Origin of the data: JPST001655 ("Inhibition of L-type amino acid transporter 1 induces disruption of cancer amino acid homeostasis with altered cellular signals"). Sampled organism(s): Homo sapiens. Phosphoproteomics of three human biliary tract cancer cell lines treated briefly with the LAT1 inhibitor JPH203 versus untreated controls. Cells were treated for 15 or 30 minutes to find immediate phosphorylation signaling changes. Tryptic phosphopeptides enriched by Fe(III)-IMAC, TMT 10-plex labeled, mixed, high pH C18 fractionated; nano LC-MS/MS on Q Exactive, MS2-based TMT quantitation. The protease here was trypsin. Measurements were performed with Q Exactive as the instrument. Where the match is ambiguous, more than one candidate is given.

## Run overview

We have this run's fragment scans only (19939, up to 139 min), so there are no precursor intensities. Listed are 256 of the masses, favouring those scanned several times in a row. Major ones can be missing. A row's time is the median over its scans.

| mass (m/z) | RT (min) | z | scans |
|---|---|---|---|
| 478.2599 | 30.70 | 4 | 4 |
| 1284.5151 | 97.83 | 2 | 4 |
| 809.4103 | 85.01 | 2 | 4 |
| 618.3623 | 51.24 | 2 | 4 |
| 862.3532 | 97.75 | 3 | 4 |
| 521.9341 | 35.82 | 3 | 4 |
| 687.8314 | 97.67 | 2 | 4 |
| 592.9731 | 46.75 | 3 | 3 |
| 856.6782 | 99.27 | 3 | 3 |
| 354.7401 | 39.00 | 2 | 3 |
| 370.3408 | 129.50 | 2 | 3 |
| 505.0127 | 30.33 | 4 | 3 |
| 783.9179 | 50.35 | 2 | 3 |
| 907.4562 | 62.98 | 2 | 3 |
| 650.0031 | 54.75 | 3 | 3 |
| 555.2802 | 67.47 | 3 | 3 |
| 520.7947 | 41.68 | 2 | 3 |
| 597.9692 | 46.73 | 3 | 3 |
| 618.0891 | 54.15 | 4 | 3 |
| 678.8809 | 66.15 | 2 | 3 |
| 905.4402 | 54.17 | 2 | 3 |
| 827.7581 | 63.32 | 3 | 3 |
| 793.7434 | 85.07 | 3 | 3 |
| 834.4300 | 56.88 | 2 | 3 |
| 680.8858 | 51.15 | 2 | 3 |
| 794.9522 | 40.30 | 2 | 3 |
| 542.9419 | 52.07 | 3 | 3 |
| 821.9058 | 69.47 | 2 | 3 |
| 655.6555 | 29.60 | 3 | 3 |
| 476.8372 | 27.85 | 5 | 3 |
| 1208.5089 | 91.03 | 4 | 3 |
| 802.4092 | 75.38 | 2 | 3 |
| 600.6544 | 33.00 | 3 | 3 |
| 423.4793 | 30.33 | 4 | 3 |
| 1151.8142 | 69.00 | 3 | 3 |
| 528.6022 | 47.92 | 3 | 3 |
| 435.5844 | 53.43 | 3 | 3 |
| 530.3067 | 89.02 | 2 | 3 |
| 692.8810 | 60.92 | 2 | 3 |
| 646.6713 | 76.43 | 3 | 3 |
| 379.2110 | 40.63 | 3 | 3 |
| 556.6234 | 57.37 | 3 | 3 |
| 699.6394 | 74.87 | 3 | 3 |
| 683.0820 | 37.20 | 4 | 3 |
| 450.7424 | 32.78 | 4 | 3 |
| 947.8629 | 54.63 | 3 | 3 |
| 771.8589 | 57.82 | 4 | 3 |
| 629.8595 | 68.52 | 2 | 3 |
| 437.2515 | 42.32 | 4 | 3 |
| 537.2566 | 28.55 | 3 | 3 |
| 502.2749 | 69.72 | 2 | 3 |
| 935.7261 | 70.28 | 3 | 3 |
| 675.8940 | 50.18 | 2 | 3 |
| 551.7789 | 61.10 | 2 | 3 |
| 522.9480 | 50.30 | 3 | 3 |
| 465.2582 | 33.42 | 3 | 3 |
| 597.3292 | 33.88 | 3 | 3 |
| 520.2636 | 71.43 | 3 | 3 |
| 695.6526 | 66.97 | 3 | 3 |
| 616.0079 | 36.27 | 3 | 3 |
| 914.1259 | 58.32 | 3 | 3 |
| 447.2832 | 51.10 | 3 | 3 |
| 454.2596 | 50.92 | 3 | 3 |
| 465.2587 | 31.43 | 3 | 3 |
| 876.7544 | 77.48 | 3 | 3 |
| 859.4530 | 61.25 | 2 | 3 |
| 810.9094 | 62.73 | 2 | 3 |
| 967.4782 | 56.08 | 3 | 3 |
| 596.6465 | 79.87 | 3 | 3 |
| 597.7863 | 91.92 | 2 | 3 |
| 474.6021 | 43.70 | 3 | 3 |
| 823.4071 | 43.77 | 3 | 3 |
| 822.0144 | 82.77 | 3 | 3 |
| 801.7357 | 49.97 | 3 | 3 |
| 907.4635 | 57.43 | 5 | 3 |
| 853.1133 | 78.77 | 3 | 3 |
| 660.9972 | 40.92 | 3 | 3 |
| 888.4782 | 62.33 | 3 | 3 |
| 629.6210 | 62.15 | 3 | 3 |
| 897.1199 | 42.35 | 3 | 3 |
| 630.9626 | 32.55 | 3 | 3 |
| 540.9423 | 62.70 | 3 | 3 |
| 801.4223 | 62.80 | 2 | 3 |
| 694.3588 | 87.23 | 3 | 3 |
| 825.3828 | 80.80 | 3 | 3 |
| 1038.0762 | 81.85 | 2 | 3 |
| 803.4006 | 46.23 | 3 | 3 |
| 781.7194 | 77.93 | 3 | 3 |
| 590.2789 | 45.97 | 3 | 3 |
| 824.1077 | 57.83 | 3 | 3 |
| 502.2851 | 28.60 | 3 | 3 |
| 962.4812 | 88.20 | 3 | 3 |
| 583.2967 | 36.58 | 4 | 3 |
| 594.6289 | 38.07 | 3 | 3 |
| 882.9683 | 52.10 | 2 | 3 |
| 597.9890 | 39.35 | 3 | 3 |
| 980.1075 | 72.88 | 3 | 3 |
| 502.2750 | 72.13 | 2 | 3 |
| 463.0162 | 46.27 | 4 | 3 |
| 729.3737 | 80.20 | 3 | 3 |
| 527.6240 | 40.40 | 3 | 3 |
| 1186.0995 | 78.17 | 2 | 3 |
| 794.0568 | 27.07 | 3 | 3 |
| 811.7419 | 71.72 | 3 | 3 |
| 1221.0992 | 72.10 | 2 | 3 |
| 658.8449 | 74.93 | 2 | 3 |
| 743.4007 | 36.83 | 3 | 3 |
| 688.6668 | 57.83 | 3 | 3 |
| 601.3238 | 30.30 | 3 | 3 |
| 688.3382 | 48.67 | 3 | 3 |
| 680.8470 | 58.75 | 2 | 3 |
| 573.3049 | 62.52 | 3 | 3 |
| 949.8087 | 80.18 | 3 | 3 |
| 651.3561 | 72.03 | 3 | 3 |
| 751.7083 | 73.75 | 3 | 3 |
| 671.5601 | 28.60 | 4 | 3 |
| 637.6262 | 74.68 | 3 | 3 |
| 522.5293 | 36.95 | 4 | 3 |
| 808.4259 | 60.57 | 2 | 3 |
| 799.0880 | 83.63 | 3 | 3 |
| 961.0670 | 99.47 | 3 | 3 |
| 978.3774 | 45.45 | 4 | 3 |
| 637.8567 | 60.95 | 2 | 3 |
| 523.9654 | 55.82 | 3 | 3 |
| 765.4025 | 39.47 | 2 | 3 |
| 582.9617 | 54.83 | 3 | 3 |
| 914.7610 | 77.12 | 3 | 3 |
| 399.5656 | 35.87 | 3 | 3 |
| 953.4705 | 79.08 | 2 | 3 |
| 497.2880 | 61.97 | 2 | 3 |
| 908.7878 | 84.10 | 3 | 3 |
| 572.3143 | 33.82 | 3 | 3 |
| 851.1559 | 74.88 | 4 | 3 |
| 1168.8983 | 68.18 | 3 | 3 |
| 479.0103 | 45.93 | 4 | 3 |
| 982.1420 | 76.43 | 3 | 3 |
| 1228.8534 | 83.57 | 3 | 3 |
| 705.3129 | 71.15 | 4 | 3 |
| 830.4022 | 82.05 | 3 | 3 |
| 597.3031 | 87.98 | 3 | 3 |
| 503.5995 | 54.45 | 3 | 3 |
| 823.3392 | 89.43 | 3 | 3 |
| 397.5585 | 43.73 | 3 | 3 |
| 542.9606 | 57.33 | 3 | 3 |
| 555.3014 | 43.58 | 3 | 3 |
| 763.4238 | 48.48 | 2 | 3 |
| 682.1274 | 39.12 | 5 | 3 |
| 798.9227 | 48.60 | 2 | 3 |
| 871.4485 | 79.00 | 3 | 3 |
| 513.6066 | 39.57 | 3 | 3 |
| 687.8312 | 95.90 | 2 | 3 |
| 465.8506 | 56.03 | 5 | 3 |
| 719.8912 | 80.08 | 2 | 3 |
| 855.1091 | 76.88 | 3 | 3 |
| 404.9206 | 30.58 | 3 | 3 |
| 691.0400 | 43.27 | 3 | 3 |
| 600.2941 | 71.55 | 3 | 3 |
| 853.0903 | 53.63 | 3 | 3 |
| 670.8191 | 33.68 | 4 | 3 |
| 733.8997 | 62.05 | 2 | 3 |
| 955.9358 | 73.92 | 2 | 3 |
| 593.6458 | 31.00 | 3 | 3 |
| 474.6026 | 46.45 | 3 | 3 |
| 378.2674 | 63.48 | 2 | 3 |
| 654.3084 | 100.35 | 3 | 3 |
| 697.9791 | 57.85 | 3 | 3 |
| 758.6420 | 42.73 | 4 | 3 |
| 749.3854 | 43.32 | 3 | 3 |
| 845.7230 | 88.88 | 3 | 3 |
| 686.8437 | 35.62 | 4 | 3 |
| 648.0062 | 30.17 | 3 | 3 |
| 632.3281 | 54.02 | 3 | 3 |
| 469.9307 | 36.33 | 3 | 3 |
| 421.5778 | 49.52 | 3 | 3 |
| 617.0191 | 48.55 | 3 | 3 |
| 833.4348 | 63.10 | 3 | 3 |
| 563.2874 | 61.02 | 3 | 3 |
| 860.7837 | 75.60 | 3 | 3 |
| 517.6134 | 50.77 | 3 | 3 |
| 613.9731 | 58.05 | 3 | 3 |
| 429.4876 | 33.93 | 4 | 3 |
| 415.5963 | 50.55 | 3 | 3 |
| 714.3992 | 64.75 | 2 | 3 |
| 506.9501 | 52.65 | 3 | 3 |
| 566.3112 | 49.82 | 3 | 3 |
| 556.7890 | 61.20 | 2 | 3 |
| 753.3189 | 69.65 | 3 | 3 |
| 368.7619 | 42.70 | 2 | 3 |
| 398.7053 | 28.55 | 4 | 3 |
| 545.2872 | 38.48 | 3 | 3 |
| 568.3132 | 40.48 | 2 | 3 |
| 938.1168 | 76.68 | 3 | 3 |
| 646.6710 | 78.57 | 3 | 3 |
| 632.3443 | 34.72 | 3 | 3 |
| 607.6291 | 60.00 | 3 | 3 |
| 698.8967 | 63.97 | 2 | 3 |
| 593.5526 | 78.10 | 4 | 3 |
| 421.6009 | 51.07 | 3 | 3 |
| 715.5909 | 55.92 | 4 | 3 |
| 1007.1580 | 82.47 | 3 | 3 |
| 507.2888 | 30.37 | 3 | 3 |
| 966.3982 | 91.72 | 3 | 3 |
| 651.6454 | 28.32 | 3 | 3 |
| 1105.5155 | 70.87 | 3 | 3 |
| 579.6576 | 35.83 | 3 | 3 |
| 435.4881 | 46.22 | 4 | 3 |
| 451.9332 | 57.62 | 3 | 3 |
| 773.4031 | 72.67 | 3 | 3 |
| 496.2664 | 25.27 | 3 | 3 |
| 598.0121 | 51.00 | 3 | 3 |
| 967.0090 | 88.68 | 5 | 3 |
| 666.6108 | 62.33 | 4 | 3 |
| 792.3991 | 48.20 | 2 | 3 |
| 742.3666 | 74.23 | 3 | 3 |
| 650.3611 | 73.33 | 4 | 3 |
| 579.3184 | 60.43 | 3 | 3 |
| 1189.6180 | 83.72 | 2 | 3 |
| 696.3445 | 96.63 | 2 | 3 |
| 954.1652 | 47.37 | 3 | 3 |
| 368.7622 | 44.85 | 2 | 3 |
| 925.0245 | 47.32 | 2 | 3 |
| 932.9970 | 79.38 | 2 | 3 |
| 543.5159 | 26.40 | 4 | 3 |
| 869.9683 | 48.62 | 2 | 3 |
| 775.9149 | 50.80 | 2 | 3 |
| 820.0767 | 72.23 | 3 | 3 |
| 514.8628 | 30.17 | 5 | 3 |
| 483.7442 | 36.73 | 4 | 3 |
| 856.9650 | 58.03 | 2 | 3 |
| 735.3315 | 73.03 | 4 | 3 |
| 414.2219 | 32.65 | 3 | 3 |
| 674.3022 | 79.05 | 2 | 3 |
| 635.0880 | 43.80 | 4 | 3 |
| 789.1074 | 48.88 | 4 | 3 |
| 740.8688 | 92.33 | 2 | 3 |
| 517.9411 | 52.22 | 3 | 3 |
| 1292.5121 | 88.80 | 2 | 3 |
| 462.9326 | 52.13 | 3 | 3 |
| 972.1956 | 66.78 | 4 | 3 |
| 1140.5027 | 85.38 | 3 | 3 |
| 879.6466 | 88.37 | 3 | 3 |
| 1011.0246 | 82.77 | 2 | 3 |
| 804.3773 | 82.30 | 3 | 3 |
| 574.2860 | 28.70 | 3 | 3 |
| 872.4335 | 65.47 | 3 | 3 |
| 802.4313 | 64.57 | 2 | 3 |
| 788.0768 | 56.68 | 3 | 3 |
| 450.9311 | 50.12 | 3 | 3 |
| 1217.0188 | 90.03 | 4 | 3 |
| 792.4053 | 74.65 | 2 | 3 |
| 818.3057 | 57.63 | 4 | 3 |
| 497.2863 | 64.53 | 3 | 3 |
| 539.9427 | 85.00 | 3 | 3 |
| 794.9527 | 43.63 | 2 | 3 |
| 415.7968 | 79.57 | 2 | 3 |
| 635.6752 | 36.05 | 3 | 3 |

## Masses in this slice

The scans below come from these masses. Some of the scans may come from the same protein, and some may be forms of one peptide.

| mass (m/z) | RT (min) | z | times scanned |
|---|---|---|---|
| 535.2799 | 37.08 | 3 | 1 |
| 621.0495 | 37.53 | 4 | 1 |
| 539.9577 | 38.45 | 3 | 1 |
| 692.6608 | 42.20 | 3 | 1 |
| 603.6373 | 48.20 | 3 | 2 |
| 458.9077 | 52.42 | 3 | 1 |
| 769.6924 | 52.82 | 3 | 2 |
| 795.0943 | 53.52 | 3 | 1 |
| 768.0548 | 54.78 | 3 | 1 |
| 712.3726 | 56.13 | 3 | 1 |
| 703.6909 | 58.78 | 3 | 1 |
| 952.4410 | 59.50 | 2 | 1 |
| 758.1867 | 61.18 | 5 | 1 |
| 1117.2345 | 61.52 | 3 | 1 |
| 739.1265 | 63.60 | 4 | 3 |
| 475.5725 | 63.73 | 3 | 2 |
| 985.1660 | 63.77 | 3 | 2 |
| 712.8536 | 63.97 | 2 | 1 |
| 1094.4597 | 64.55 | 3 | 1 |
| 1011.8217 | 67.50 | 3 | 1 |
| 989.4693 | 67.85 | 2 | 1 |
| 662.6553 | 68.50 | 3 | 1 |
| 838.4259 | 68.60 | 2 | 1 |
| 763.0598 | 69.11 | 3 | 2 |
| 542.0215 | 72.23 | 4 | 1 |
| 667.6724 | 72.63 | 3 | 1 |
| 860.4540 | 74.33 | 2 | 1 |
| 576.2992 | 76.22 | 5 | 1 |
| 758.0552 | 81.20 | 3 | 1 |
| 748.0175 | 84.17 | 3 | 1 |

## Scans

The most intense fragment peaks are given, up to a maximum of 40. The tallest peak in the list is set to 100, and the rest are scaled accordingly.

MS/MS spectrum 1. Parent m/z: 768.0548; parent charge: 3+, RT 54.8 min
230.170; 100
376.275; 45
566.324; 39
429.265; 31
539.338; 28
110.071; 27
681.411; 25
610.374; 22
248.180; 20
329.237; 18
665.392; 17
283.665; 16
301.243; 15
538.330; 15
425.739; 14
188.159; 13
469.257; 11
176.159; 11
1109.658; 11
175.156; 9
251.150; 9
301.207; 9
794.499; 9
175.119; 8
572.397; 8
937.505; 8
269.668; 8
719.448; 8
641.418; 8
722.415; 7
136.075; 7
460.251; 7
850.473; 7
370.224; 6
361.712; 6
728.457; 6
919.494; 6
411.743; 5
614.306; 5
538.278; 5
Sequences that fit:
#1 [TMT6plex]-AQHVGQSSS[Phospho]STELAAYK[TMT6plex] (30%)
#2 [TMT6plex]-AQHVGQSSSS[Phospho]TELAAYK[TMT6plex] (25%)
#3 [TMT6plex]-AQHVGQSS[Phospho]SSTELAAYK[TMT6plex] (20%)
#4 [TMT6plex]-AQHVGQSSSST[Phospho]ELAAYK[TMT6plex] (15%)
Localization is not certain.
Peak annotations for the leading candidate: y1 = 376.275, y2 = 539.338, y3 = 610.374, y4 = 681.411, y5 = 794.499, b1 = 301.207, b2 = 429.265, b3 = 566.324, b3(2+) = 283.665, b4 = 665.392, b5 = 722.415, b5(2+) = 361.712, b6 = 850.473, b6(2+) = 425.739, b7 = 937.505, b7(2+) = 469.257, b7-H2O = 919.494, b7-H2O(2+) = 460.251, a3 = 538.330, H immonium = 110.071, Y immonium = 136.075, intact tag = 230.170

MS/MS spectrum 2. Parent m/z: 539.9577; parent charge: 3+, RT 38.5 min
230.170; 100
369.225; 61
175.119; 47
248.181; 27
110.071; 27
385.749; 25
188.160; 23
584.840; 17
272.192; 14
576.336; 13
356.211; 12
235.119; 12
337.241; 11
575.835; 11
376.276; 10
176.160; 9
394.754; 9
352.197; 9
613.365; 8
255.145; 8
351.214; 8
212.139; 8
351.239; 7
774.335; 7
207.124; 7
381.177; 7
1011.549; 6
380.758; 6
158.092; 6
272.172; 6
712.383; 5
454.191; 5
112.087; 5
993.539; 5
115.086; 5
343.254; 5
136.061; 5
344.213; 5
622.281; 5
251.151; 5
Sequences that fit: unidentified

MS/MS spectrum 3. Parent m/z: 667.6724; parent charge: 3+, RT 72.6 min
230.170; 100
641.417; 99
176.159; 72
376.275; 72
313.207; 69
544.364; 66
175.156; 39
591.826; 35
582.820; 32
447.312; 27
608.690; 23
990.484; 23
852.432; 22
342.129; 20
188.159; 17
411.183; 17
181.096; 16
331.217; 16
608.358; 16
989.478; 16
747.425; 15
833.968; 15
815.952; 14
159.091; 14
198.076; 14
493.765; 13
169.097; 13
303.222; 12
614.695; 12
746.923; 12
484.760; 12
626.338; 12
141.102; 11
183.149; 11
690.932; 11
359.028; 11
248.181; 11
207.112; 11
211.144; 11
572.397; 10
Sequences that fit:
#1 [TMT6plex]-T[Phospho]PESWRLT[Phospho]PPAK[TMT6plex] (95%)
Peak annotations: y1 = 376.275, y2 = 447.312, y3 = 544.364, y4 = 641.417, b1 = 411.183, y11-H3PO4(2+) = 746.923, b4-H3PO4 = 626.338, b6-H3PO4(2+) = 484.760, W immonium = 159.091, intact tag = 230.170, y11-H3PO4(2+)+i = 747.425

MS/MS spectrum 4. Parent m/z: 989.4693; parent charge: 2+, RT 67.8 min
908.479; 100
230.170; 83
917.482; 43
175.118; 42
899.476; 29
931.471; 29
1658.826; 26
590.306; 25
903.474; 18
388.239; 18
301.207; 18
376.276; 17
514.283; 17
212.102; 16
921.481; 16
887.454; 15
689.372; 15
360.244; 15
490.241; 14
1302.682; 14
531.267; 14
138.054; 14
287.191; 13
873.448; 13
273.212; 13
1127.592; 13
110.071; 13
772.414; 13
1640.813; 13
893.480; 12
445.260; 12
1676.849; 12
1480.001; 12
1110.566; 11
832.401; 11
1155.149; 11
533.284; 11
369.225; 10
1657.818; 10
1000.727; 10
Sequences that fit:
#1 [TMT6plex]-GTGS[Phospho]SSSGVLM[Oxidation]VGPNFR (60%)
#2 [TMT6plex]-GTGSS[Phospho]SSGVLM[Oxidation]VGPNFR (15%)
#3 [TMT6plex]-GTGSSS[Phospho]SGVLM[Oxidation]VGPNFR (10%)
#4 [TMT6plex]-GTGSSSS[Phospho]GVLM[Oxidation]VGPNFR (10%)
Localization is not certain.
Peak annotations for the leading candidate: y1 = 175.118, y4 = 533.284, y5 = 590.306, y6 = 689.372, b1 = 287.191, b2 = 388.239, b3 = 445.260, y7-CH4SO = 772.414, y13-CH4SO = 1302.682, b4-H3PO4 = 514.283, b8-H3PO4 = 832.401, b9-H3PO4 = 931.471, a2 = 360.244, intact tag = 230.170

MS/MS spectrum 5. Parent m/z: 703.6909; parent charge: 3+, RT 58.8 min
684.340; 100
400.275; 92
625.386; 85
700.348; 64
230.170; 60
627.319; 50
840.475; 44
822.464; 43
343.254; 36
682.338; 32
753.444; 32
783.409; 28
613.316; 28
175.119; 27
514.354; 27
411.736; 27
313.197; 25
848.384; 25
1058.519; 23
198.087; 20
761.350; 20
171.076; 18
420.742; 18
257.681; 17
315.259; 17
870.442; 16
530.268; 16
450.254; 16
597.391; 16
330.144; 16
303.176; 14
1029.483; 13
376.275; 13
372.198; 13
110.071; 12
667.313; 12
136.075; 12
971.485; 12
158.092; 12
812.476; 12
Sequences that fit:
#1 [TMT6plex]-IGPQQSISTSVGPSAS[Phospho]QR (95%)
Peak annotations: y1 = 175.119, y2 = 303.176, b1 = 343.254, b2 = 400.275, b4 = 625.386, b5 = 753.444, b6 = 840.475, y1-NH3 = 158.092, y3-H3PO4 = 372.198, y5-H3PO4 = 530.268, y6-H3PO4 = 627.319, y7-H3PO4 = 684.340, y8-H3PO4 = 783.409, y9-H3PO4 = 870.442, y10-H3PO4 = 971.485, y11-H3PO4 = 1058.519, b6-H2O = 822.464, a1 = 315.259, a4 = 597.391, a6 = 812.476, intact tag = 230.170

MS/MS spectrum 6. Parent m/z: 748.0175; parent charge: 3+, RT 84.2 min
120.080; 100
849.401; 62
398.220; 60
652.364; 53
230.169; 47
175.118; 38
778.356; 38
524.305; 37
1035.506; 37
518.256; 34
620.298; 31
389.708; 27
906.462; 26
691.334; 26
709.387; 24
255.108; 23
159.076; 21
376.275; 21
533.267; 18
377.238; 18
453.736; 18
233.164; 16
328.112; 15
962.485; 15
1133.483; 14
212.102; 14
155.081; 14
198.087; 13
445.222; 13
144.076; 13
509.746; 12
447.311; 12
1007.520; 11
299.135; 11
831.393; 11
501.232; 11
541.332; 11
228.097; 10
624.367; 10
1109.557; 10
Sequences that fit:
#1 [TMT6plex]-FFQGS[Phospho]QEFLASASASAER (99%)
Peak annotations: y1 = 175.118, y5 = 533.267, y6 = 620.298, y7 = 691.334, y9 = 849.401, y10 = 962.485, y11 = 1109.557, b1 = 377.238, b2 = 524.305, b3 = 652.364, b4 = 709.387, b7 = 1133.483, y9-H2O = 831.393, b6-H3PO4 = 906.462, b7-H3PO4 = 1035.506, a3 = 624.367, int AS = 159.076, int QEFL = 518.256, F immonium = 120.080, intact tag = 230.169

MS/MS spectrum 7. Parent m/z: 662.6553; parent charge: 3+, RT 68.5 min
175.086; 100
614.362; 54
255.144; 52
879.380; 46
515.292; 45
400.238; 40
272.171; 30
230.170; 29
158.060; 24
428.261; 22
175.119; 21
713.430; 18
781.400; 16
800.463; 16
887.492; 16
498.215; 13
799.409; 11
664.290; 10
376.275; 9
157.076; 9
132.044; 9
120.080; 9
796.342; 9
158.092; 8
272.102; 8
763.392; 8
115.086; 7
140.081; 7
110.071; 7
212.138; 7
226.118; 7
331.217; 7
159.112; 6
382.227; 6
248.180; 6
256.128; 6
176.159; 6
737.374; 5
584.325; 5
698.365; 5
Sequences that fit: unknown

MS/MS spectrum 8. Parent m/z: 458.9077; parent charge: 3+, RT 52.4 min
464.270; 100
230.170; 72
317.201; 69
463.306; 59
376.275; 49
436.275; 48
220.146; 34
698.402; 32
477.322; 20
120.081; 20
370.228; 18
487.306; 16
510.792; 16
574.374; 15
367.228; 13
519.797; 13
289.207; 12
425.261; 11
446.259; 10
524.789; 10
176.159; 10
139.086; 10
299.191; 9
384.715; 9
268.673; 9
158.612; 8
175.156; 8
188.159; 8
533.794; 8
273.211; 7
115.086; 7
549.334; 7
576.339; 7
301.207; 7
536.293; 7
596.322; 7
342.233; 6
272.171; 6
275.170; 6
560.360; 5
Sequences that fit:
#1 [TMT6plex]-SFPSS[Phospho]PSK[TMT6plex] (85%)
#2 [TMT6plex]-SFPS[Phospho]SPSK[TMT6plex] (15%)
Localization is not certain.
Peak annotations for the leading candidate: y1 = 376.275, y2 = 463.306, y3 = 560.360, b1 = 317.201, b2 = 464.270, y3-NH3(2+) = 272.171, b2-H2O = 446.259, a1 = 289.207, a2 = 436.275, F immonium = 120.081, intact tag = 230.170

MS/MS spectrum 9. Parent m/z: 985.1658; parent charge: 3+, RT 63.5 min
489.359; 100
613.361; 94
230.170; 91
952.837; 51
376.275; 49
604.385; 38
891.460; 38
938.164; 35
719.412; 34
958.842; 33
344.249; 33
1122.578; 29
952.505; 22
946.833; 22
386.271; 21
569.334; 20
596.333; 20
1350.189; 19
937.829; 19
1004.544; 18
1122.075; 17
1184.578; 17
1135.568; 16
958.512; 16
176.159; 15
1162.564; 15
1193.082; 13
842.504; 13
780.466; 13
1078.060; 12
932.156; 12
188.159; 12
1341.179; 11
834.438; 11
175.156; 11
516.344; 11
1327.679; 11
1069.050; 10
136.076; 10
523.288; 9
Sequences that fit:
#1 [TMT6plex]-RGTS[Phospho]PRPPEGGLGYSQLGDDDLK[TMT6plex] (70%)
#2 [TMT6plex]-RGTSPRPPEGGLGYS[Phospho]QLGDDDLK[TMT6plex] (15%)
Localization is not certain.
Peak annotations for the leading candidate: y1 = 376.275, y2 = 489.359, y3 = 604.385, y4 = 719.412, y5 = 834.438, y6 = 891.460, y7 = 1004.544, y19(2+) = 1122.075, b1 = 386.271, b4-H3PO4 = 613.361, b19-H3PO4(2+) = 1069.050, a3 = 516.344, precursor-H3PO4(3+) = 952.505, Y immonium = 136.076, intact tag = 230.170, precursor-H3PO4(3+)+i = 952.837, y19(2+)+i = 1122.578

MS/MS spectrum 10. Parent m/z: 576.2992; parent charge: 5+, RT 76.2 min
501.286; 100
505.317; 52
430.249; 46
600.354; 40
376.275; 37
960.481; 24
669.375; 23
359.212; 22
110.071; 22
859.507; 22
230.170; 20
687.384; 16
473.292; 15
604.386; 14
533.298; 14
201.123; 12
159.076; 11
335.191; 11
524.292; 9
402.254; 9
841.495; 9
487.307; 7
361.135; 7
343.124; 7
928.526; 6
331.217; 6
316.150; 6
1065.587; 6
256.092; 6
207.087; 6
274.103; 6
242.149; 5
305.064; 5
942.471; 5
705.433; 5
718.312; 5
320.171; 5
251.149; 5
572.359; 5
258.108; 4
Sequences that fit:
#1 [TMT6plex]-EAAVSASDILQESAIHS[Phospho]PGTVEK[TMT6plex] (99%)
Peak annotations: y1 = 376.275, y2 = 505.317, y3 = 604.386, y4 = 705.433, y6 = 859.507, b1 = 359.212, b2 = 430.249, b3 = 501.286, b4 = 600.354, b5 = 687.384, b8 = 960.481, y2-H2O = 487.307, y6-H2O = 841.495, y7-H3PO4 = 928.526, y8-H3PO4 = 1065.587, y8-H3PO4(2+) = 533.298, b5-H2O = 669.375, b8-H2O = 942.471, a1 = 331.217, a2 = 402.254, a3 = 473.292, a4 = 572.359, int SA = 159.076, int TV = 201.123, int LQ = 242.149, int IH = 251.149, int ASD-H2O = 256.092, int QE = 258.108, int ASD = 274.103, int HS[Phospho] = 305.064, int SDI = 316.150, int SASD = 361.135, H immonium = 110.071, intact tag = 230.170

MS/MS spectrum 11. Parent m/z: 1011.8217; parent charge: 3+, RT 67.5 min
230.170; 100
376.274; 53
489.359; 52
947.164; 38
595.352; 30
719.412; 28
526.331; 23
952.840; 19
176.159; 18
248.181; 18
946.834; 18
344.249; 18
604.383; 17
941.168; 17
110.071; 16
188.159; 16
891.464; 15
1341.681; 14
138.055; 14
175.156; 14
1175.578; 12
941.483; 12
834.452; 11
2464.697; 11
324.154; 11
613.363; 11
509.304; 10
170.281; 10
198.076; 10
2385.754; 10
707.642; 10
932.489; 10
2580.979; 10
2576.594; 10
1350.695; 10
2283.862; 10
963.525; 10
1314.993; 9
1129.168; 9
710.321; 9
Sequences that fit:
#1 [TMT6plex]-RGTS[Phospho]PRPPEGGLGYS[Phospho]QLGDDDLK[TMT6plex] (35%)
#2 [TMT6plex]-RGTSPRPPEGGLGY[Phospho]S[Phospho]QLGDDDLK[TMT6plex] (20%)
#3 [TMT6plex]-RGTS[Phospho]PRPPEGGLGY[Phospho]SQLGDDDLK[TMT6plex] (20%)
#4 [TMT6plex]-RGT[Phospho]SPRPPEGGLGYS[Phospho]QLGDDDLK[TMT6plex] (10%)
Localization is not certain.
Peak annotations for the leading candidate: y1 = 376.274, y2 = 489.359, y3 = 604.383, y4 = 719.412, y5 = 834.452, y6 = 891.464, b3-H2O = 526.331, b4-H3PO4 = 613.363, int PPE = 324.154, intact tag = 230.170

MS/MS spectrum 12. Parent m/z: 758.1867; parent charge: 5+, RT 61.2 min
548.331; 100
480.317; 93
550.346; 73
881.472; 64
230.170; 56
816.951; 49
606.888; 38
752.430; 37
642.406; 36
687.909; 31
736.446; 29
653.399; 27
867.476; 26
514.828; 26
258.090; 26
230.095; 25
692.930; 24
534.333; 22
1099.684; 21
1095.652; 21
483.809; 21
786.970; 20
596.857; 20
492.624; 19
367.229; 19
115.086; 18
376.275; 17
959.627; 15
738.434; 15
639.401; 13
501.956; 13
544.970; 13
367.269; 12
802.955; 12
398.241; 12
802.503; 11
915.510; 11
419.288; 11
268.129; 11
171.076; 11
Sequences that fit:
#1 [TMT6plex]-HIK[TMT6plex]EEPLS[Phospho]EEEPC[Carbamidomethyl]TSTAIAS[Phospho]PEK[TMT6plex]K[TMT6plex] (99%)
Peak annotations: y1 = 376.275, y2(2+) = 367.269, y4 = 959.627, b1 = 367.229, b2 = 480.317, b3(2+) = 419.288, b4(2+) = 483.809, b5 = 1095.652, b5(2+) = 548.331, b6(2+) = 596.857, b6(3+) = 398.241, b7(2+) = 653.399, y5-H3PO4(2+) = 514.828, y6-H3PO4 = 1099.684, y6-H3PO4(2+) = 550.346, y7-H3PO4(2+) = 606.888, y8-H3PO4(2+) = 642.406, y9-H3PO4(2+) = 692.930, y10-H3PO4(2+) = 736.446, y11-H3PO4(2+) = 786.970, y13-H3PO4(2+) = 915.510, b8-H3PO4(2+) = 687.909, b9-H3PO4(2+) = 752.430, b10-H3PO4(2+) = 816.951, b11-H3PO4(2+) = 881.472, int PC[Carbamidomethyl]-CO = 230.095, int PC[Carbamidomethyl] = 258.090, intact tag = 230.170

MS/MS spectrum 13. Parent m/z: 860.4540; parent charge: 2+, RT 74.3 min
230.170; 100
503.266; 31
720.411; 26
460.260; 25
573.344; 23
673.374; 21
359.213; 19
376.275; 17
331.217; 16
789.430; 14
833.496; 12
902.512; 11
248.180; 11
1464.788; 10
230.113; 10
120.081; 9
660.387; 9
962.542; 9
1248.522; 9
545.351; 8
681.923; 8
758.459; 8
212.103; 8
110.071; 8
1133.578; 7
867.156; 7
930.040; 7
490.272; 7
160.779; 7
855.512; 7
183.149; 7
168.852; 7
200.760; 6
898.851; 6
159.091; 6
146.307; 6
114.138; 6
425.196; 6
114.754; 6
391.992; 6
Sequences that fit:
#1 [TMT6plex]-ETLFLES[Phospho]TNK[TMT6plex] (65%)
#2 [TMT6plex]-ETLFLEST[Phospho]NK[TMT6plex] (35%)
Localization is not certain.
Peak annotations for the leading candidate: y1 = 376.275, b1 = 359.213, b2 = 460.260, b3 = 573.344, b4 = 720.411, b5 = 833.496, b6 = 962.542, y4-H3PO4 = 660.387, y5-H3PO4 = 789.430, y6-H3PO4 = 902.512, a1 = 331.217, a3 = 545.351, F immonium = 120.081, intact tag = 230.170

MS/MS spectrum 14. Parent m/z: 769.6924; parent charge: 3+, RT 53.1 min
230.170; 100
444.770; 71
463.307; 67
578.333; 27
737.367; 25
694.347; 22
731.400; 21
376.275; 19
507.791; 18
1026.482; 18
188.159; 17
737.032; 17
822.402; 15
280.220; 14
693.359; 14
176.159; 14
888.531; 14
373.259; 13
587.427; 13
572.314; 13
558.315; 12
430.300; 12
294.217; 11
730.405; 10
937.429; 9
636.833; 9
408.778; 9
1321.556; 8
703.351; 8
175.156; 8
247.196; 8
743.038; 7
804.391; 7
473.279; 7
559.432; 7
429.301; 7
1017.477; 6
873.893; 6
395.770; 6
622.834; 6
Sequences that fit:
#1 [TMT6plex]-K[TMT6plex]YDY[Phospho]YYNT[Phospho]DSK[TMT6plex] (25%)
#2 [TMT6plex]-K[TMT6plex]YDYY[Phospho]YNT[Phospho]DSK[TMT6plex] (15%)
#3 [TMT6plex]-K[TMT6plex]YDYYY[Phospho]NT[Phospho]DSK[TMT6plex] (10%)
#4 [TMT6plex]-K[TMT6plex]YDY[Phospho]YY[Phospho]NTDSK[TMT6plex] (10%)
Localization is not certain.
Peak annotations for the leading candidate: y1 = 376.275, y2 = 463.307, y3 = 578.333, b1 = 587.427, b1(2+) = 294.217, b9-H3PO4(2+) = 873.893, a1 = 559.432, precursor-H3PO4(3+) = 737.032, intact tag = 230.170, precursor-H3PO4(3+)+i = 737.367

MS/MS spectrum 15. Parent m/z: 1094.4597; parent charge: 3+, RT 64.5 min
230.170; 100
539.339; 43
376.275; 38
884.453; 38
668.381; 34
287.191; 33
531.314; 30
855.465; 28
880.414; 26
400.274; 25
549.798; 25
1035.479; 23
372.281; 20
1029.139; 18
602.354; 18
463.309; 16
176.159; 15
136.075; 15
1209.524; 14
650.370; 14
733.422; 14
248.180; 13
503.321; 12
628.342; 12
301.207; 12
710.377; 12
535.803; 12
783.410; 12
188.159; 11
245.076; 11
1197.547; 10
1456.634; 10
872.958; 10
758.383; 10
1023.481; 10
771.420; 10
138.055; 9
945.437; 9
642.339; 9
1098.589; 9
Sequences that fit:
#1 [TMT6plex]-GLMAGGRPEGQYS[Phospho]EDEDT[Phospho]DTDEYK[TMT6plex] (98%)
Peak annotations: y1 = 376.275, y2 = 539.339, y3 = 668.381, y4 = 783.410, y5 = 884.453, b1 = 287.191, b2 = 400.274, b3 = 531.314, b4 = 602.354, b9 = 1098.589, b9(2+) = 549.798, b11(2+) = 642.339, y3-H2O = 650.370, y8-H3PO4 = 1197.547, b7-NH3 = 855.465, b13-H3PO4(2+) = 758.383, b15-H3PO4(2+) = 880.414, a2 = 372.281, a3 = 503.321, int ED = 245.076, Y immonium = 136.075, intact tag = 230.170

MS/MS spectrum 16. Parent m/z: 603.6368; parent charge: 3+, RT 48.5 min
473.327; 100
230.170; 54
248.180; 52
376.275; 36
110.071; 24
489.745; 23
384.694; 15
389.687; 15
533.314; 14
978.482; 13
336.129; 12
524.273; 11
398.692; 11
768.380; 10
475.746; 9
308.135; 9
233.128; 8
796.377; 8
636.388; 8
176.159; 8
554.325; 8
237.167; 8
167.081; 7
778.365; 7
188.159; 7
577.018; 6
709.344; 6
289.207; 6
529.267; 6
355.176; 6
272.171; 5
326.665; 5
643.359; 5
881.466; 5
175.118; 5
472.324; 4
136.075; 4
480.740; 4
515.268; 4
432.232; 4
Sequences that fit: unassigned

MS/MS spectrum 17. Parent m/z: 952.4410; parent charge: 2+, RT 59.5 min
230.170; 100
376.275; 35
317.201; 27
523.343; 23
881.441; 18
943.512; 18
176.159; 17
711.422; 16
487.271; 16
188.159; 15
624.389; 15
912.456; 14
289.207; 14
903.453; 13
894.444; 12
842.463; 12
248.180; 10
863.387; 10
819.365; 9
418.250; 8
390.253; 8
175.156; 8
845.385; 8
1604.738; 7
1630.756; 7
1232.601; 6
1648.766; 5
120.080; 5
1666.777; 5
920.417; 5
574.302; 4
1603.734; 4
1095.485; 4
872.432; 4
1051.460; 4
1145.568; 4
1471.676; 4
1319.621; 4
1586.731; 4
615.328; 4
Sequences that fit:
#1 [TMT6plex]-STS[Phospho]SSSDTMSTFK[TMT6plex] (85%)
#2 [TMT6plex]-STSS[Phospho]SSDTMSTFK[TMT6plex] (10%)
Localization is not certain.
Peak annotations for the leading candidate: y1 = 376.275, y2 = 523.343, y3 = 624.389, y4 = 711.422, y5 = 842.463, y6 = 943.512, y8 = 1145.568, y9 = 1232.601, y10 = 1319.621, b1 = 317.201, b2 = 418.250, b3-H3PO4 = 487.271, b4-H3PO4 = 574.302, b7-H3PO4 = 863.387, b9-H3PO4 = 1095.485, a1 = 289.207, a2 = 390.253, precursor-H3PO4(2+) = 903.453, F immonium = 120.080, intact tag = 230.170

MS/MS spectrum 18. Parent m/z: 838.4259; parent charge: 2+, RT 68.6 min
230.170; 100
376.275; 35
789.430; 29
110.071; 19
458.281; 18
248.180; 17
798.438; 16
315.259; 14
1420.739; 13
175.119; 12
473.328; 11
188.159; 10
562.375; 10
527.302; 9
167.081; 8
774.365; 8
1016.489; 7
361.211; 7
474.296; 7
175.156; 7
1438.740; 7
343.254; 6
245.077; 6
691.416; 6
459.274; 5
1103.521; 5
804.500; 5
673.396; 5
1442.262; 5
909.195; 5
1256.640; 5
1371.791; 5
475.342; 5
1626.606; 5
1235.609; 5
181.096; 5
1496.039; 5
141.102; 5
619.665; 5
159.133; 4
Sequences that fit:
#1 [TMT6plex]-LDS[Phospho]SC[Carbamidomethyl]LESVK[TMT6plex] (85%)
#2 [TMT6plex]-LDSS[Phospho]C[Carbamidomethyl]LESVK[TMT6plex] (15%)
Localization is not certain.
Peak annotations for the leading candidate: y1 = 376.275, y2 = 475.342, y3 = 562.375, y4 = 691.416, y5 = 804.500, b1 = 343.254, b2 = 458.281, y9-H3PO4 = 1235.609, b3-H3PO4 = 527.302, b5-H3PO4 = 774.365, b7-H3PO4 = 1016.489, b8-H3PO4 = 1103.521, a1 = 315.259, precursor-H3PO4(2+) = 789.430, intact tag = 230.170

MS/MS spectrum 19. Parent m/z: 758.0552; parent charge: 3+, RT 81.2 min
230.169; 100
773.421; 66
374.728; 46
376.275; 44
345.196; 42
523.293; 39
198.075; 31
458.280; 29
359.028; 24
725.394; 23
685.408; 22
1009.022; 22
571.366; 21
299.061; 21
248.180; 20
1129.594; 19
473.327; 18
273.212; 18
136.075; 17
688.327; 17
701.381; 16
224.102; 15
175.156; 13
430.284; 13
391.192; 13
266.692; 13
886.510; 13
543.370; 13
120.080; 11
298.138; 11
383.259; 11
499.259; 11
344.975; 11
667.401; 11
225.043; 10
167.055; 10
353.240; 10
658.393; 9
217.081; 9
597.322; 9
Sequences that fit:
#1 [TMT6plex]-DLLSDLQDIS[Phospho]DSERK[TMT6plex] (90%)
#2 [TMT6plex]-DLLSDLQDISDS[Phospho]ERK[TMT6plex] (5%)
Localization is not certain.
Peak annotations for the leading candidate: y1 = 376.275, y2(2+) = 266.692, y4(2+) = 374.728, b1 = 345.196, b2 = 458.280, b3 = 571.366, b4 = 658.393, b5 = 773.421, b6 = 886.510, b8 = 1129.594, y7-H3PO4(2+) = 523.293, y10-H3PO4(2+) = 701.381, a2 = 430.284, a3 = 543.370, precursor-H3PO4(3+) = 725.394, int SE = 217.081, intact tag = 230.169

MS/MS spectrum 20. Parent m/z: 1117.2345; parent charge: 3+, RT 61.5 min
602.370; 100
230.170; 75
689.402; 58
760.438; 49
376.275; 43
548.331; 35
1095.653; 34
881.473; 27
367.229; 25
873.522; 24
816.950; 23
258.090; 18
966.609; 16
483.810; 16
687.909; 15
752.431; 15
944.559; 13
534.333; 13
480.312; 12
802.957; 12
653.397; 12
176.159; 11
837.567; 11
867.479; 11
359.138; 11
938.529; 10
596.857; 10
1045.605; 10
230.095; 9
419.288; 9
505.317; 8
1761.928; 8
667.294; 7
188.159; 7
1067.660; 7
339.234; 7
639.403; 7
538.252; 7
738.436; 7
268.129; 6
Compared with scan 12, the neutral mass is about 437.22 Da lighter. The peaks in common include scan 12's b2, b3(2+), b4(2+), b5, b5(2+), b6(2+), b7(2+) and y1.
Sequences that fit:
#1 [TMT6plex]-HIK[TMT6plex]EEPLS[Phospho]EEEPC[Carbamidomethyl]TSTAIASPEK[TMT6plex] (99%)
Peak annotations: y1 = 376.275, y2 = 505.317, y3 = 602.370, y4 = 689.402, y5 = 760.438, y6 = 873.522, y7 = 944.559, y8 = 1045.605, b1 = 367.229, b2 = 480.312, b3 = 837.567, b3(2+) = 419.288, b4 = 966.609, b4(2+) = 483.810, b5 = 1095.653, b5(2+) = 548.331, b6(2+) = 596.857, b7(2+) = 653.397, b8-H3PO4(2+) = 687.909, b9-H3PO4(2+) = 752.431, b10-H3PO4(2+) = 816.950, b11-H3PO4 = 1761.928, b11-H3PO4(2+) = 881.473, a1 = 339.234, a5 = 1067.660, int PC[Carbamidomethyl]-CO = 230.095, int PC[Carbamidomethyl] = 258.090, int PC[Carbamidomethyl]T = 359.138, intact tag = 230.170

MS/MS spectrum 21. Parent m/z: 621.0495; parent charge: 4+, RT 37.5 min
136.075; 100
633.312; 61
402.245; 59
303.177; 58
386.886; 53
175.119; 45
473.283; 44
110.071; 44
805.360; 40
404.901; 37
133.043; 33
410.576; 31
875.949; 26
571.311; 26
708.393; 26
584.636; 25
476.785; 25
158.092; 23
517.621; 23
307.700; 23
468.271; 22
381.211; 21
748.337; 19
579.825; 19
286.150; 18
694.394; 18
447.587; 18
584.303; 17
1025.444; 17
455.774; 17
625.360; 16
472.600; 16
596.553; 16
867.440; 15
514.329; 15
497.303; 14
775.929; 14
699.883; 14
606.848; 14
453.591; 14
Sequences that fit:
#1 [TMT6plex]-RGAQPGRHS[Phospho]VTGYGDC[Carbamidomethyl]AVGAR (90%)
#2 [TMT6plex]-RGAQPGRHSVT[Phospho]GYGDC[Carbamidomethyl]AVGAR (5%)
Localization is not certain.
Peak annotations for the leading candidate: y1 = 175.119, y3 = 303.177, y4 = 402.245, y5 = 473.283, y6 = 633.312, y7 = 748.337, y8 = 805.360, y10 = 1025.444, b3 = 514.329, b7(2+) = 476.785, y1-NH3 = 158.092, y3-NH3 = 286.150, b3-NH3 = 497.303, b4-NH3 = 625.360, b7-NH3(2+) = 468.271, b9-H3PO4(2+) = 579.825, b12-H3PO4(2+) = 708.393, b15-H3PO4(2+) = 875.949, precursor-H3PO4(4+) = 596.553, H immonium = 110.071, C(cam) immonium = 133.043, Y immonium = 136.075

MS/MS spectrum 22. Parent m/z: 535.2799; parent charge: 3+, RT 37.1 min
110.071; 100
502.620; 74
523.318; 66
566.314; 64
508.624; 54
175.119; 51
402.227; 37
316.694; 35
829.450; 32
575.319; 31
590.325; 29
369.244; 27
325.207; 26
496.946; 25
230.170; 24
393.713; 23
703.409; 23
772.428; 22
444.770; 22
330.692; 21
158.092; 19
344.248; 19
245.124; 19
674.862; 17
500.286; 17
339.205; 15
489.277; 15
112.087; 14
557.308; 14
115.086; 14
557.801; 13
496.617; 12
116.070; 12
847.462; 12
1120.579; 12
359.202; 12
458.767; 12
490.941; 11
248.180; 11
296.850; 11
Sequences that fit:
#1 [TMT6plex]-RPGHGS[Phospho]LTNISR (99%)
Peak annotations: y1 = 175.119, y4 = 489.277, y5 = 590.325, y6 = 703.409, b4(2+) = 339.205, y1-NH3 = 158.092, y2-NH3 = 245.124, y7-H3PO4 = 772.428, y8-H3PO4 = 829.450, y11-H3PO4 = 1120.579, b3-NH3 = 523.318, b4-NH3(2+) = 330.692, b5-NH3(2+) = 359.202, b6-H3PO4(2+) = 402.227, b7-H3PO4(2+) = 458.767, b9-H3PO4(2+) = 566.314, precursor-H3PO4(3+) = 502.620, H immonium = 110.071, R-NH3 immonium = 112.087, intact tag = 230.170

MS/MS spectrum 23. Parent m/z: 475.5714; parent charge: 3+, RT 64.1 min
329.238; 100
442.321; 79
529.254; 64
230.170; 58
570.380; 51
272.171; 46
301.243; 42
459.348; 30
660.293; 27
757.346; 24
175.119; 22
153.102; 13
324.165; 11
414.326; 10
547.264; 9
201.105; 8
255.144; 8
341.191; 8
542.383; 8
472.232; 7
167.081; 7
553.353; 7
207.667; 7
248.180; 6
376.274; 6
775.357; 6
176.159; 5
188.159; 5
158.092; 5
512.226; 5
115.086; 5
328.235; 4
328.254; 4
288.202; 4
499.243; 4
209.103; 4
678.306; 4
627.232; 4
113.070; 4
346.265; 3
Sequences that fit:
#1 [TMT6plex]-VIQPMGMS[Phospho]PR (99%)
Peak annotations: y1 = 175.119, y2 = 272.171, y5 = 627.232, b1 = 329.238, b2 = 442.321, b3 = 570.380, y1-NH3 = 158.092, y2-NH3 = 255.144, y3-H3PO4 = 341.191, y4-H3PO4 = 472.232, y5-H3PO4 = 529.254, y6-H3PO4 = 660.293, y7-H3PO4 = 757.346, b3-NH3 = 553.353, a1 = 301.243, a2 = 414.326, a3 = 542.383, intact tag = 230.170

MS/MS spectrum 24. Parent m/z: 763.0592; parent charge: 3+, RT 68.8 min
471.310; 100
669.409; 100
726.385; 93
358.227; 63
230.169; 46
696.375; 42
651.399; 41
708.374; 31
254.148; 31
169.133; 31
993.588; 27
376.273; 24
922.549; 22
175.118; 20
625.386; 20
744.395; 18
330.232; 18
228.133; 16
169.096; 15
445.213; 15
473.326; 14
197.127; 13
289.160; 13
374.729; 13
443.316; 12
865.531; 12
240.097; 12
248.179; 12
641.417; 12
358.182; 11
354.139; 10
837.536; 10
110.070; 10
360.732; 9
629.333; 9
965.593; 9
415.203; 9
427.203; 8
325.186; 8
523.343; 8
Sequences that fit:
#1 [TMT6plex]-QLPTPVGAVQQDPALSS[Phospho]NR (90%)
#2 [TMT6plex]-QLPTPVGAVQQDPALS[Phospho]SNR (5%)
Localization is not certain.
Peak annotations for the leading candidate: y1 = 175.118, y2 = 289.160, b1 = 358.227, b2 = 471.310, b4 = 669.409, b6 = 865.531, b7 = 922.549, b8 = 993.588, y3-H3PO4 = 358.182, y4-H3PO4 = 445.213, y6-H3PO4 = 629.333, y7-H3PO4 = 726.385, b4-H2O = 651.399, a1 = 330.232, a2 = 443.316, a4 = 641.417, a6 = 837.536, a8 = 965.593, int PA = 169.096, int PV-CO = 169.133, int PV = 197.127, int VQ = 228.133, int PVG = 254.148, int PVGA = 325.186, intact tag = 230.169

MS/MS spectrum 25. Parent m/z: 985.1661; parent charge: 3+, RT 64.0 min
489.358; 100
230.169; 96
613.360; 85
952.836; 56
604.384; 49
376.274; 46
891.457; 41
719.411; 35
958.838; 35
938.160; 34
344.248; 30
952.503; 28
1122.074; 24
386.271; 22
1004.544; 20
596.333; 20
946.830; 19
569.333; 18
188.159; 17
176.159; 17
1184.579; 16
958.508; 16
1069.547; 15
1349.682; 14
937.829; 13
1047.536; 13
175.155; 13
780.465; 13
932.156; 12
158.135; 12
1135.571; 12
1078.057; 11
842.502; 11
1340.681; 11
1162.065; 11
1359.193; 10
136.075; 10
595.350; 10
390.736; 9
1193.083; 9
Sequences that fit:
#1 [TMT6plex]-RGTS[Phospho]PRPPEGGLGYSQLGDDDLK[TMT6plex] (65%)
#2 [TMT6plex]-RGTSPRPPEGGLGYS[Phospho]QLGDDDLK[TMT6plex] (20%)
Localization is not certain.
Peak annotations for the leading candidate: y1 = 376.274, y2 = 489.358, y3 = 604.384, y4 = 719.411, y6 = 891.457, y7 = 1004.544, y19(2+) = 1122.074, b1 = 386.271, b4-H3PO4 = 613.360, precursor-H3PO4(3+) = 952.503, Y immonium = 136.075, intact tag = 230.169, precursor-H3PO4(3+)+i = 952.836

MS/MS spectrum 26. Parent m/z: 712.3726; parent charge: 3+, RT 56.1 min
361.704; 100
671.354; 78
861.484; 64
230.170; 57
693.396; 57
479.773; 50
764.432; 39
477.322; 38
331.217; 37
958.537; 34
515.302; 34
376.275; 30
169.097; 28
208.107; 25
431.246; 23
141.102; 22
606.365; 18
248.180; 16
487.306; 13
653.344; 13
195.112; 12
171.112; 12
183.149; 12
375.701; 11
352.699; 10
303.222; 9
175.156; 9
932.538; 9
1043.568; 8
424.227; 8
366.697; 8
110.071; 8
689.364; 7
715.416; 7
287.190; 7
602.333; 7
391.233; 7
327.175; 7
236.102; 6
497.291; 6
Sequences that fit:
#1 [TMT6plex]-TPSSS[Phospho]PPITPPASETK[TMT6plex] (60%)
#2 [TMT6plex]-TPSSSPPIT[Phospho]PPASETK[TMT6plex] (35%)
Localization is not certain.
Peak annotations for the leading candidate: y1 = 376.275, y2 = 477.322, y3 = 606.365, y4 = 693.396, y5 = 764.432, y6 = 861.484, y6(2+) = 431.246, y7 = 958.537, y7(2+) = 479.773, b1 = 331.217, b3 = 515.302, b4 = 602.333, b3-H2O = 497.291, b5-H3PO4 = 671.354, a1 = 303.222, a3 = 487.306, int PA-CO = 141.102, int PA = 169.097, int PP = 195.112, intact tag = 230.170

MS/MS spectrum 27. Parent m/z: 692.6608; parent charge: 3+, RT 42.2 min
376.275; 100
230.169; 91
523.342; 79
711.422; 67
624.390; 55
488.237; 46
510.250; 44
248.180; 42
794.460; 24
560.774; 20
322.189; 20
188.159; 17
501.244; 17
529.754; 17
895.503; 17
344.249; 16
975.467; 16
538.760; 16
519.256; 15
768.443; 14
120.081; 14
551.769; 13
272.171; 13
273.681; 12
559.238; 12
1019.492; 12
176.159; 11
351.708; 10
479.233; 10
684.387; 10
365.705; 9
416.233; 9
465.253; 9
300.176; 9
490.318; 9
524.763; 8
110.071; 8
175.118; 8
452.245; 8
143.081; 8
Compared with scan 17, this peptide measures about 172.09 Da heavier. Recurring here: scan 17's y1, y2, y3 and y4.
Sequences that fit:
#1 [TMT6plex]-RSTS[Phospho]SSSDTM[Oxidation]STFK[TMT6plex] (55%)
#2 [TMT6plex]-RST[Phospho]SSSSDTM[Oxidation]STFK[TMT6plex] (20%)
#3 [TMT6plex]-RS[Phospho]TSSSSDTM[Oxidation]STFK[TMT6plex] (15%)
Localization is not certain.
Peak annotations for the leading candidate: y1 = 376.275, y2 = 523.342, y3 = 624.390, y4 = 711.422, b8(2+) = 559.238, y5-CH4SO = 794.460, y6-CH4SO = 895.503, b4-H3PO4(2+) = 322.189, b5-H3PO4(2+) = 365.705, b8-H3PO4 = 1019.492, b8-H3PO4(2+) = 510.250, b9-H3PO4(2+) = 560.774, F immonium = 120.081, intact tag = 230.169

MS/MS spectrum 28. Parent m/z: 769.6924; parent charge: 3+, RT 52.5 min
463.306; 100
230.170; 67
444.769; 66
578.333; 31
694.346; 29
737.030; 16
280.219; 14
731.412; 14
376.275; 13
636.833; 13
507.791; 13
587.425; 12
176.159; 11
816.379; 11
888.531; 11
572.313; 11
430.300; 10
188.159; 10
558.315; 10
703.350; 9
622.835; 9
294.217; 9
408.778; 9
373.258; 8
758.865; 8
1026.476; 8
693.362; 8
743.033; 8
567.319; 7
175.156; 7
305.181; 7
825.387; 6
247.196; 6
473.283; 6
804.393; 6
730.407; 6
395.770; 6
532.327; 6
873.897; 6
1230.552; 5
Sequences that fit:
#1 [TMT6plex]-K[TMT6plex]YDY[Phospho]YYNT[Phospho]DSK[TMT6plex] (35%)
#2 [TMT6plex]-K[TMT6plex]YDYY[Phospho]YNT[Phospho]DSK[TMT6plex] (20%)
#3 [TMT6plex]-K[TMT6plex]YDYYY[Phospho]NT[Phospho]DSK[TMT6plex] (15%)
#4 [TMT6plex]-K[TMT6plex]Y[Phospho]DYYYNT[Phospho]DSK[TMT6plex] (5%)
Localization is not certain.
Peak annotations for the leading candidate: y1 = 376.275, y2 = 463.306, y3 = 578.333, b1 = 587.425, b1(2+) = 294.217, b8-H3PO4(2+) = 816.379, b9-H3PO4(2+) = 873.897, precursor-H3PO4(3+) = 737.030, intact tag = 230.170

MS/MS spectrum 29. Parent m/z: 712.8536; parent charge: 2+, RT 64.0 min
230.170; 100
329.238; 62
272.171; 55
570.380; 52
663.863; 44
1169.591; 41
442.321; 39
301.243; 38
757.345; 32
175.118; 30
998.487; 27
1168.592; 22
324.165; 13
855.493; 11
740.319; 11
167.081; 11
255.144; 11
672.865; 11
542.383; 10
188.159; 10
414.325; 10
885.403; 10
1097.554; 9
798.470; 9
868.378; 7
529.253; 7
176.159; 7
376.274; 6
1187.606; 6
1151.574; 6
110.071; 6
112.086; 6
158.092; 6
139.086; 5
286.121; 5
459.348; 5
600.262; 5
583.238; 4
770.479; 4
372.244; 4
The same neutral mass as scan 23, in a different charge state and at about the same time. Shared peaks include that scan's b1, b2, b3, y1 and y2.
Sequences that fit:
#1 [TMT6plex]-VIQPMGMS[Phospho]PR (99%)
Peak annotations: y1 = 175.118, y2 = 272.171, b1 = 329.238, b2 = 442.321, b3 = 570.380, b5 = 798.470, b6 = 855.493, y1-NH3 = 158.092, y2-NH3 = 255.144, y5-H3PO4 = 529.253, y7-H3PO4 = 757.345, y8-H3PO4 = 885.403, y9-H3PO4 = 998.487, a1 = 301.243, a2 = 414.325, a3 = 542.383, a5 = 770.479, precursor-H3PO4(2+) = 663.863, int PMG = 286.121, R-NH3 immonium = 112.086, intact tag = 230.170

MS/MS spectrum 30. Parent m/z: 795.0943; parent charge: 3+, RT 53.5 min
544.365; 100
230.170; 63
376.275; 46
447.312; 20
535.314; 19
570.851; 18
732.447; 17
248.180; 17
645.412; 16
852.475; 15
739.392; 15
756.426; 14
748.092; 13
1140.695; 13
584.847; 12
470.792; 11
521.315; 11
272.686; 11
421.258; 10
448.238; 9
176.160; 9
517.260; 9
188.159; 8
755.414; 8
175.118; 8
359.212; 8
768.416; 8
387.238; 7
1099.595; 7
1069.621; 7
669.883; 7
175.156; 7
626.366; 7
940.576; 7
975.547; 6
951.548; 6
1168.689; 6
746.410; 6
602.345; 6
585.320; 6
Sequences that fit:
#1 [TMT6plex]-ESRPGLVTVT[Phospho]SSQSTPAK[TMT6plex] (80%)
#2 [TMT6plex]-ESRPGLVTVTS[Phospho]SQSTPAK[TMT6plex] (15%)
Localization is not certain.
Peak annotations for the leading candidate: y1 = 376.275, y2 = 447.312, y3 = 544.365, y3(2+) = 272.686, y4 = 645.412, y5 = 732.447, b1 = 359.212, b3 = 602.345, b5 = 756.426, b8 = 1069.621, b8(2+) = 535.314, b9 = 1168.689, b9(2+) = 584.847, b3-NH3 = 585.320, b5-NH3 = 739.392, b6-NH3 = 852.475, b7-NH3 = 951.548, b10-H3PO4(2+) = 626.366, b11-H3PO4(2+) = 669.883, a9 = 1140.695, intact tag = 230.170

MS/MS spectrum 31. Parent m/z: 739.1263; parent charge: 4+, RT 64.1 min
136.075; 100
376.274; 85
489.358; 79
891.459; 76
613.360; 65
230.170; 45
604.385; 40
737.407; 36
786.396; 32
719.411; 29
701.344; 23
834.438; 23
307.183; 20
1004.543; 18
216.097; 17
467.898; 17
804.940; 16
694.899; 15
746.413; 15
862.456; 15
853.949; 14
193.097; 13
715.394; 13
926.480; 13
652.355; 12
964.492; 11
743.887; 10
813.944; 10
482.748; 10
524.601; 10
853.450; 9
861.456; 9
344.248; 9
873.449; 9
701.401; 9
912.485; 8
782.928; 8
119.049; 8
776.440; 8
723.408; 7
Sequences that fit:
#1 [TMT6plex]-RGTS[Phospho]PRPPEGGLGYSQLGDDDLK[TMT6plex] (95%)
Peak annotations: y1 = 376.274, y2 = 489.358, y3 = 604.385, y4 = 719.411, y5 = 834.438, y6 = 891.459, y7 = 1004.543, b6 = 964.492, b6(2+) = 482.748, b11(2+) = 701.344, b11(3+) = 467.898, b13(2+) = 786.396, b13(3+) = 524.601, y4-H2O = 701.401, y6-H2O = 873.449, b4-H3PO4 = 613.360, b4-H3PO4(2+) = 307.183, b11-H3PO4(2+) = 652.355, b13-H3PO4(2+) = 737.407, b15-H3PO4(2+) = 862.456, b16-H3PO4(2+) = 926.480, int SQ = 216.097, Y immonium = 136.075, intact tag = 230.170

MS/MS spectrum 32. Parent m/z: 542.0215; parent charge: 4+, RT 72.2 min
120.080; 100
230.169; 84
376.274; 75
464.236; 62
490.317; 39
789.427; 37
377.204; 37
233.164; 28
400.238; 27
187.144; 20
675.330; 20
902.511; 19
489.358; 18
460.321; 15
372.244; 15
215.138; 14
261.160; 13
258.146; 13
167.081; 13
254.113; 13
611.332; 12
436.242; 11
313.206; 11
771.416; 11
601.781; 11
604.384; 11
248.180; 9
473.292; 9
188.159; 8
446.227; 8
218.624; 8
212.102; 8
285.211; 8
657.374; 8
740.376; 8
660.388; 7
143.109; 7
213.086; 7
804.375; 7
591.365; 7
Sequences that fit:
#1 [TMT6plex]-M[Oxidation]SPNETLFLES[Phospho]TNK[TMT6plex] (95%)
Peak annotations: y1 = 376.274, y2 = 490.317, y3 = 591.365, b1 = 377.204, b2 = 464.236, b4 = 675.330, b5 = 804.375, y2-NH3 = 473.292, y4-H3PO4 = 660.388, y5-H3PO4 = 789.427, y6-H3PO4 = 902.511, b2-CH4SO = 400.238, b2-H2O = 446.227, b4-CH4SO = 611.332, b5-CH4SO = 740.376, a2 = 436.242, int TL-CO = 187.144, int PN = 212.102, int TL = 215.138, int LF-CO = 233.164, int LF = 261.160, F immonium = 120.080, intact tag = 230.169

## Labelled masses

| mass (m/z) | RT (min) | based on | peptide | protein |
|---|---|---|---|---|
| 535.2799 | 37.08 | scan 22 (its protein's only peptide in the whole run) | [TMT6plex]-RPGHGS[Phospho]LTNISR | SRGAP1 (rests on one peptide) |
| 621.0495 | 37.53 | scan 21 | [TMT6plex]-RGAQPGRHS[Phospho]VTGYGDC[Carbamidomethyl]AVGAR (site uncertain) | AJUBA |
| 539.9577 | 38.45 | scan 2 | unassigned | - |
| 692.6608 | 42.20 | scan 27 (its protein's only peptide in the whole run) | [TMT6plex]-RSTS[Phospho]SSSDTM[Oxidation]STFK[TMT6plex] (site uncertain) | SRGAP1 (rests on one peptide) |
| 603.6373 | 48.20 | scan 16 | unassigned | - |
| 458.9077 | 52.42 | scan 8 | [TMT6plex]-SFPSS[Phospho]PSK[TMT6plex] (site uncertain) | EHMT2 |
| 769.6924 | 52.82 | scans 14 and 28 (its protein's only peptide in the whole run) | [TMT6plex]-K[TMT6plex]YDY[Phospho]YYNT[Phospho]DSK[TMT6plex] (only a guess) | IQGAP2, if the peptide is right (rests on one peptide) |
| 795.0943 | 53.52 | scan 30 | [TMT6plex]-ESRPGLVTVT[Phospho]SSQSTPAK[TMT6plex] (site uncertain) | DTL |
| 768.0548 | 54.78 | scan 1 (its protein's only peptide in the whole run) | [TMT6plex]-AQHVGQSSS[Phospho]STELAAYK[TMT6plex] (site uncertain) | CTDSP2 (rests on one peptide) |
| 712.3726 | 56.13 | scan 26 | [TMT6plex]-TPSSS[Phospho]PPITPPASETK[TMT6plex] (site uncertain) | DTL |
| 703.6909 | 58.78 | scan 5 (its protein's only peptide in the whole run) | [TMT6plex]-IGPQQSISTSVGPSAS[Phospho]QR | RAB2B (rests on one peptide) |
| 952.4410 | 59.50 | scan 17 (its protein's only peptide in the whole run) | [TMT6plex]-STS[Phospho]SSSDTMSTFK[TMT6plex] (site uncertain) | SRGAP1 (rests on one peptide) |
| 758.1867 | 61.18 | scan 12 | [TMT6plex]-HIK[TMT6plex]EEPLS[Phospho]EEEPC[Carbamidomethyl]TSTAIAS[Phospho]PEK[TMT6plex]K[TMT6plex] | NOP58 |
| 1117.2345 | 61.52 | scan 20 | [TMT6plex]-HIK[TMT6plex]EEPLS[Phospho]EEEPC[Carbamidomethyl]TSTAIASPEK[TMT6plex] | NOP58 |
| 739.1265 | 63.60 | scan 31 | [TMT6plex]-RGTS[Phospho]PRPPEGGLGYSQLGDDDLK[TMT6plex] | CDK11A (or a close relative) |
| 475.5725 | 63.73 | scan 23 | [TMT6plex]-VIQPMGMS[Phospho]PR | RIC8A |
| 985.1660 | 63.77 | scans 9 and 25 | [TMT6plex]-RGTS[Phospho]PRPPEGGLGYSQLGDDDLK[TMT6plex] (site uncertain) | CDK11A (or a close relative) |
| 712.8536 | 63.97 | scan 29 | [TMT6plex]-VIQPMGMS[Phospho]PR | RIC8A |
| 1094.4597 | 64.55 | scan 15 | [TMT6plex]-GLMAGGRPEGQYS[Phospho]EDEDT[Phospho]DTDEYK[TMT6plex] | RIC8A |
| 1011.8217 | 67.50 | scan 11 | [TMT6plex]-RGTS[Phospho]PRPPEGGLGYS[Phospho]QLGDDDLK[TMT6plex] (site uncertain) | CDK11A (or a close relative) |
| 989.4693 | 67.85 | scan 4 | [TMT6plex]-GTGS[Phospho]SSSGVLM[Oxidation]VGPNFR (site uncertain) | CSNK1G3 |
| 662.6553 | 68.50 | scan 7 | unassigned | - |
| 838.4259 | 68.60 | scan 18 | [TMT6plex]-LDS[Phospho]SC[Carbamidomethyl]LESVK[TMT6plex] (site uncertain) | DTL |
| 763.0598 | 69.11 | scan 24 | [TMT6plex]-QLPTPVGAVQQDPALSS[Phospho]NR (site uncertain) | CSNK1G3 |
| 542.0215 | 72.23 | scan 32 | [TMT6plex]-M[Oxidation]SPNETLFLES[Phospho]TNK[TMT6plex] | RRAGC (or a close relative) |
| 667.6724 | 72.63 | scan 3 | [TMT6plex]-T[Phospho]PESWRLT[Phospho]PPAK[TMT6plex] | FOXM1 |
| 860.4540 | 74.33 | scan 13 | [TMT6plex]-ETLFLES[Phospho]TNK[TMT6plex] (site uncertain) | RRAGC (or a close relative) |
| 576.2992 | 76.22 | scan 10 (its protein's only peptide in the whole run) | [TMT6plex]-EAAVSASDILQESAIHS[Phospho]PGTVEK[TMT6plex] | CUSTOS (rests on one peptide) |
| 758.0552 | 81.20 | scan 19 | [TMT6plex]-DLLSDLQDIS[Phospho]DSERK[TMT6plex] (site uncertain) | CDK11A (or a close relative) |
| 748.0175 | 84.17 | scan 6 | [TMT6plex]-FFQGS[Phospho]QEFLASASASAER | ZC3HAV1 |

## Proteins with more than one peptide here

- Scans 4 and 24: 2 peptides of Casein kinase I isoform gamma-3 (CSNK1G3, Q9Y6M4). These scans cover residues 28-44 and 329-347 of its 447 residues.
- Scans 9, 11, 19, 25 and 31: 2 peptides of Cyclin-dependent kinase 11A (CDK11A, Q9UQ88). These scans cover residues 262-276 and 737-759 of its 783 residues. Each could also come from a close relative.
- Scans 12 and 20: 2 peptides of Nucleolar protein 58 (NOP58, Q9Y2X3). These scans cover residues 495-518 of its 529 residues.
- Scans 13 and 32: 2 peptides of Ras-related GTP-binding protein C (RRAGC, Q9HB90). These scans cover residues 85-98 of its 399 residues. Each could also come from a close relative.
- Scans 15, 23 and 29: 2 peptides of Chaperone Ric-8A (RIC8A, Q9NPQ8). These scans cover residues 424-447 and 495-504 of its 531 residues.
- Scans 17, 22 and 27: 3 peptides of SLIT-ROBO Rho GTPase-activating protein 1 (SRGAP1, Q7Z6B7). These scans cover residues 912-923 and 1026-1039 of its 1085 residues.
- Scans 18, 26 and 30: 3 peptides of Denticleless protein homolog (DTL, Q9NZJ0). These scans cover residues 415-432, 508-523 and 555-564 of its 730 residues.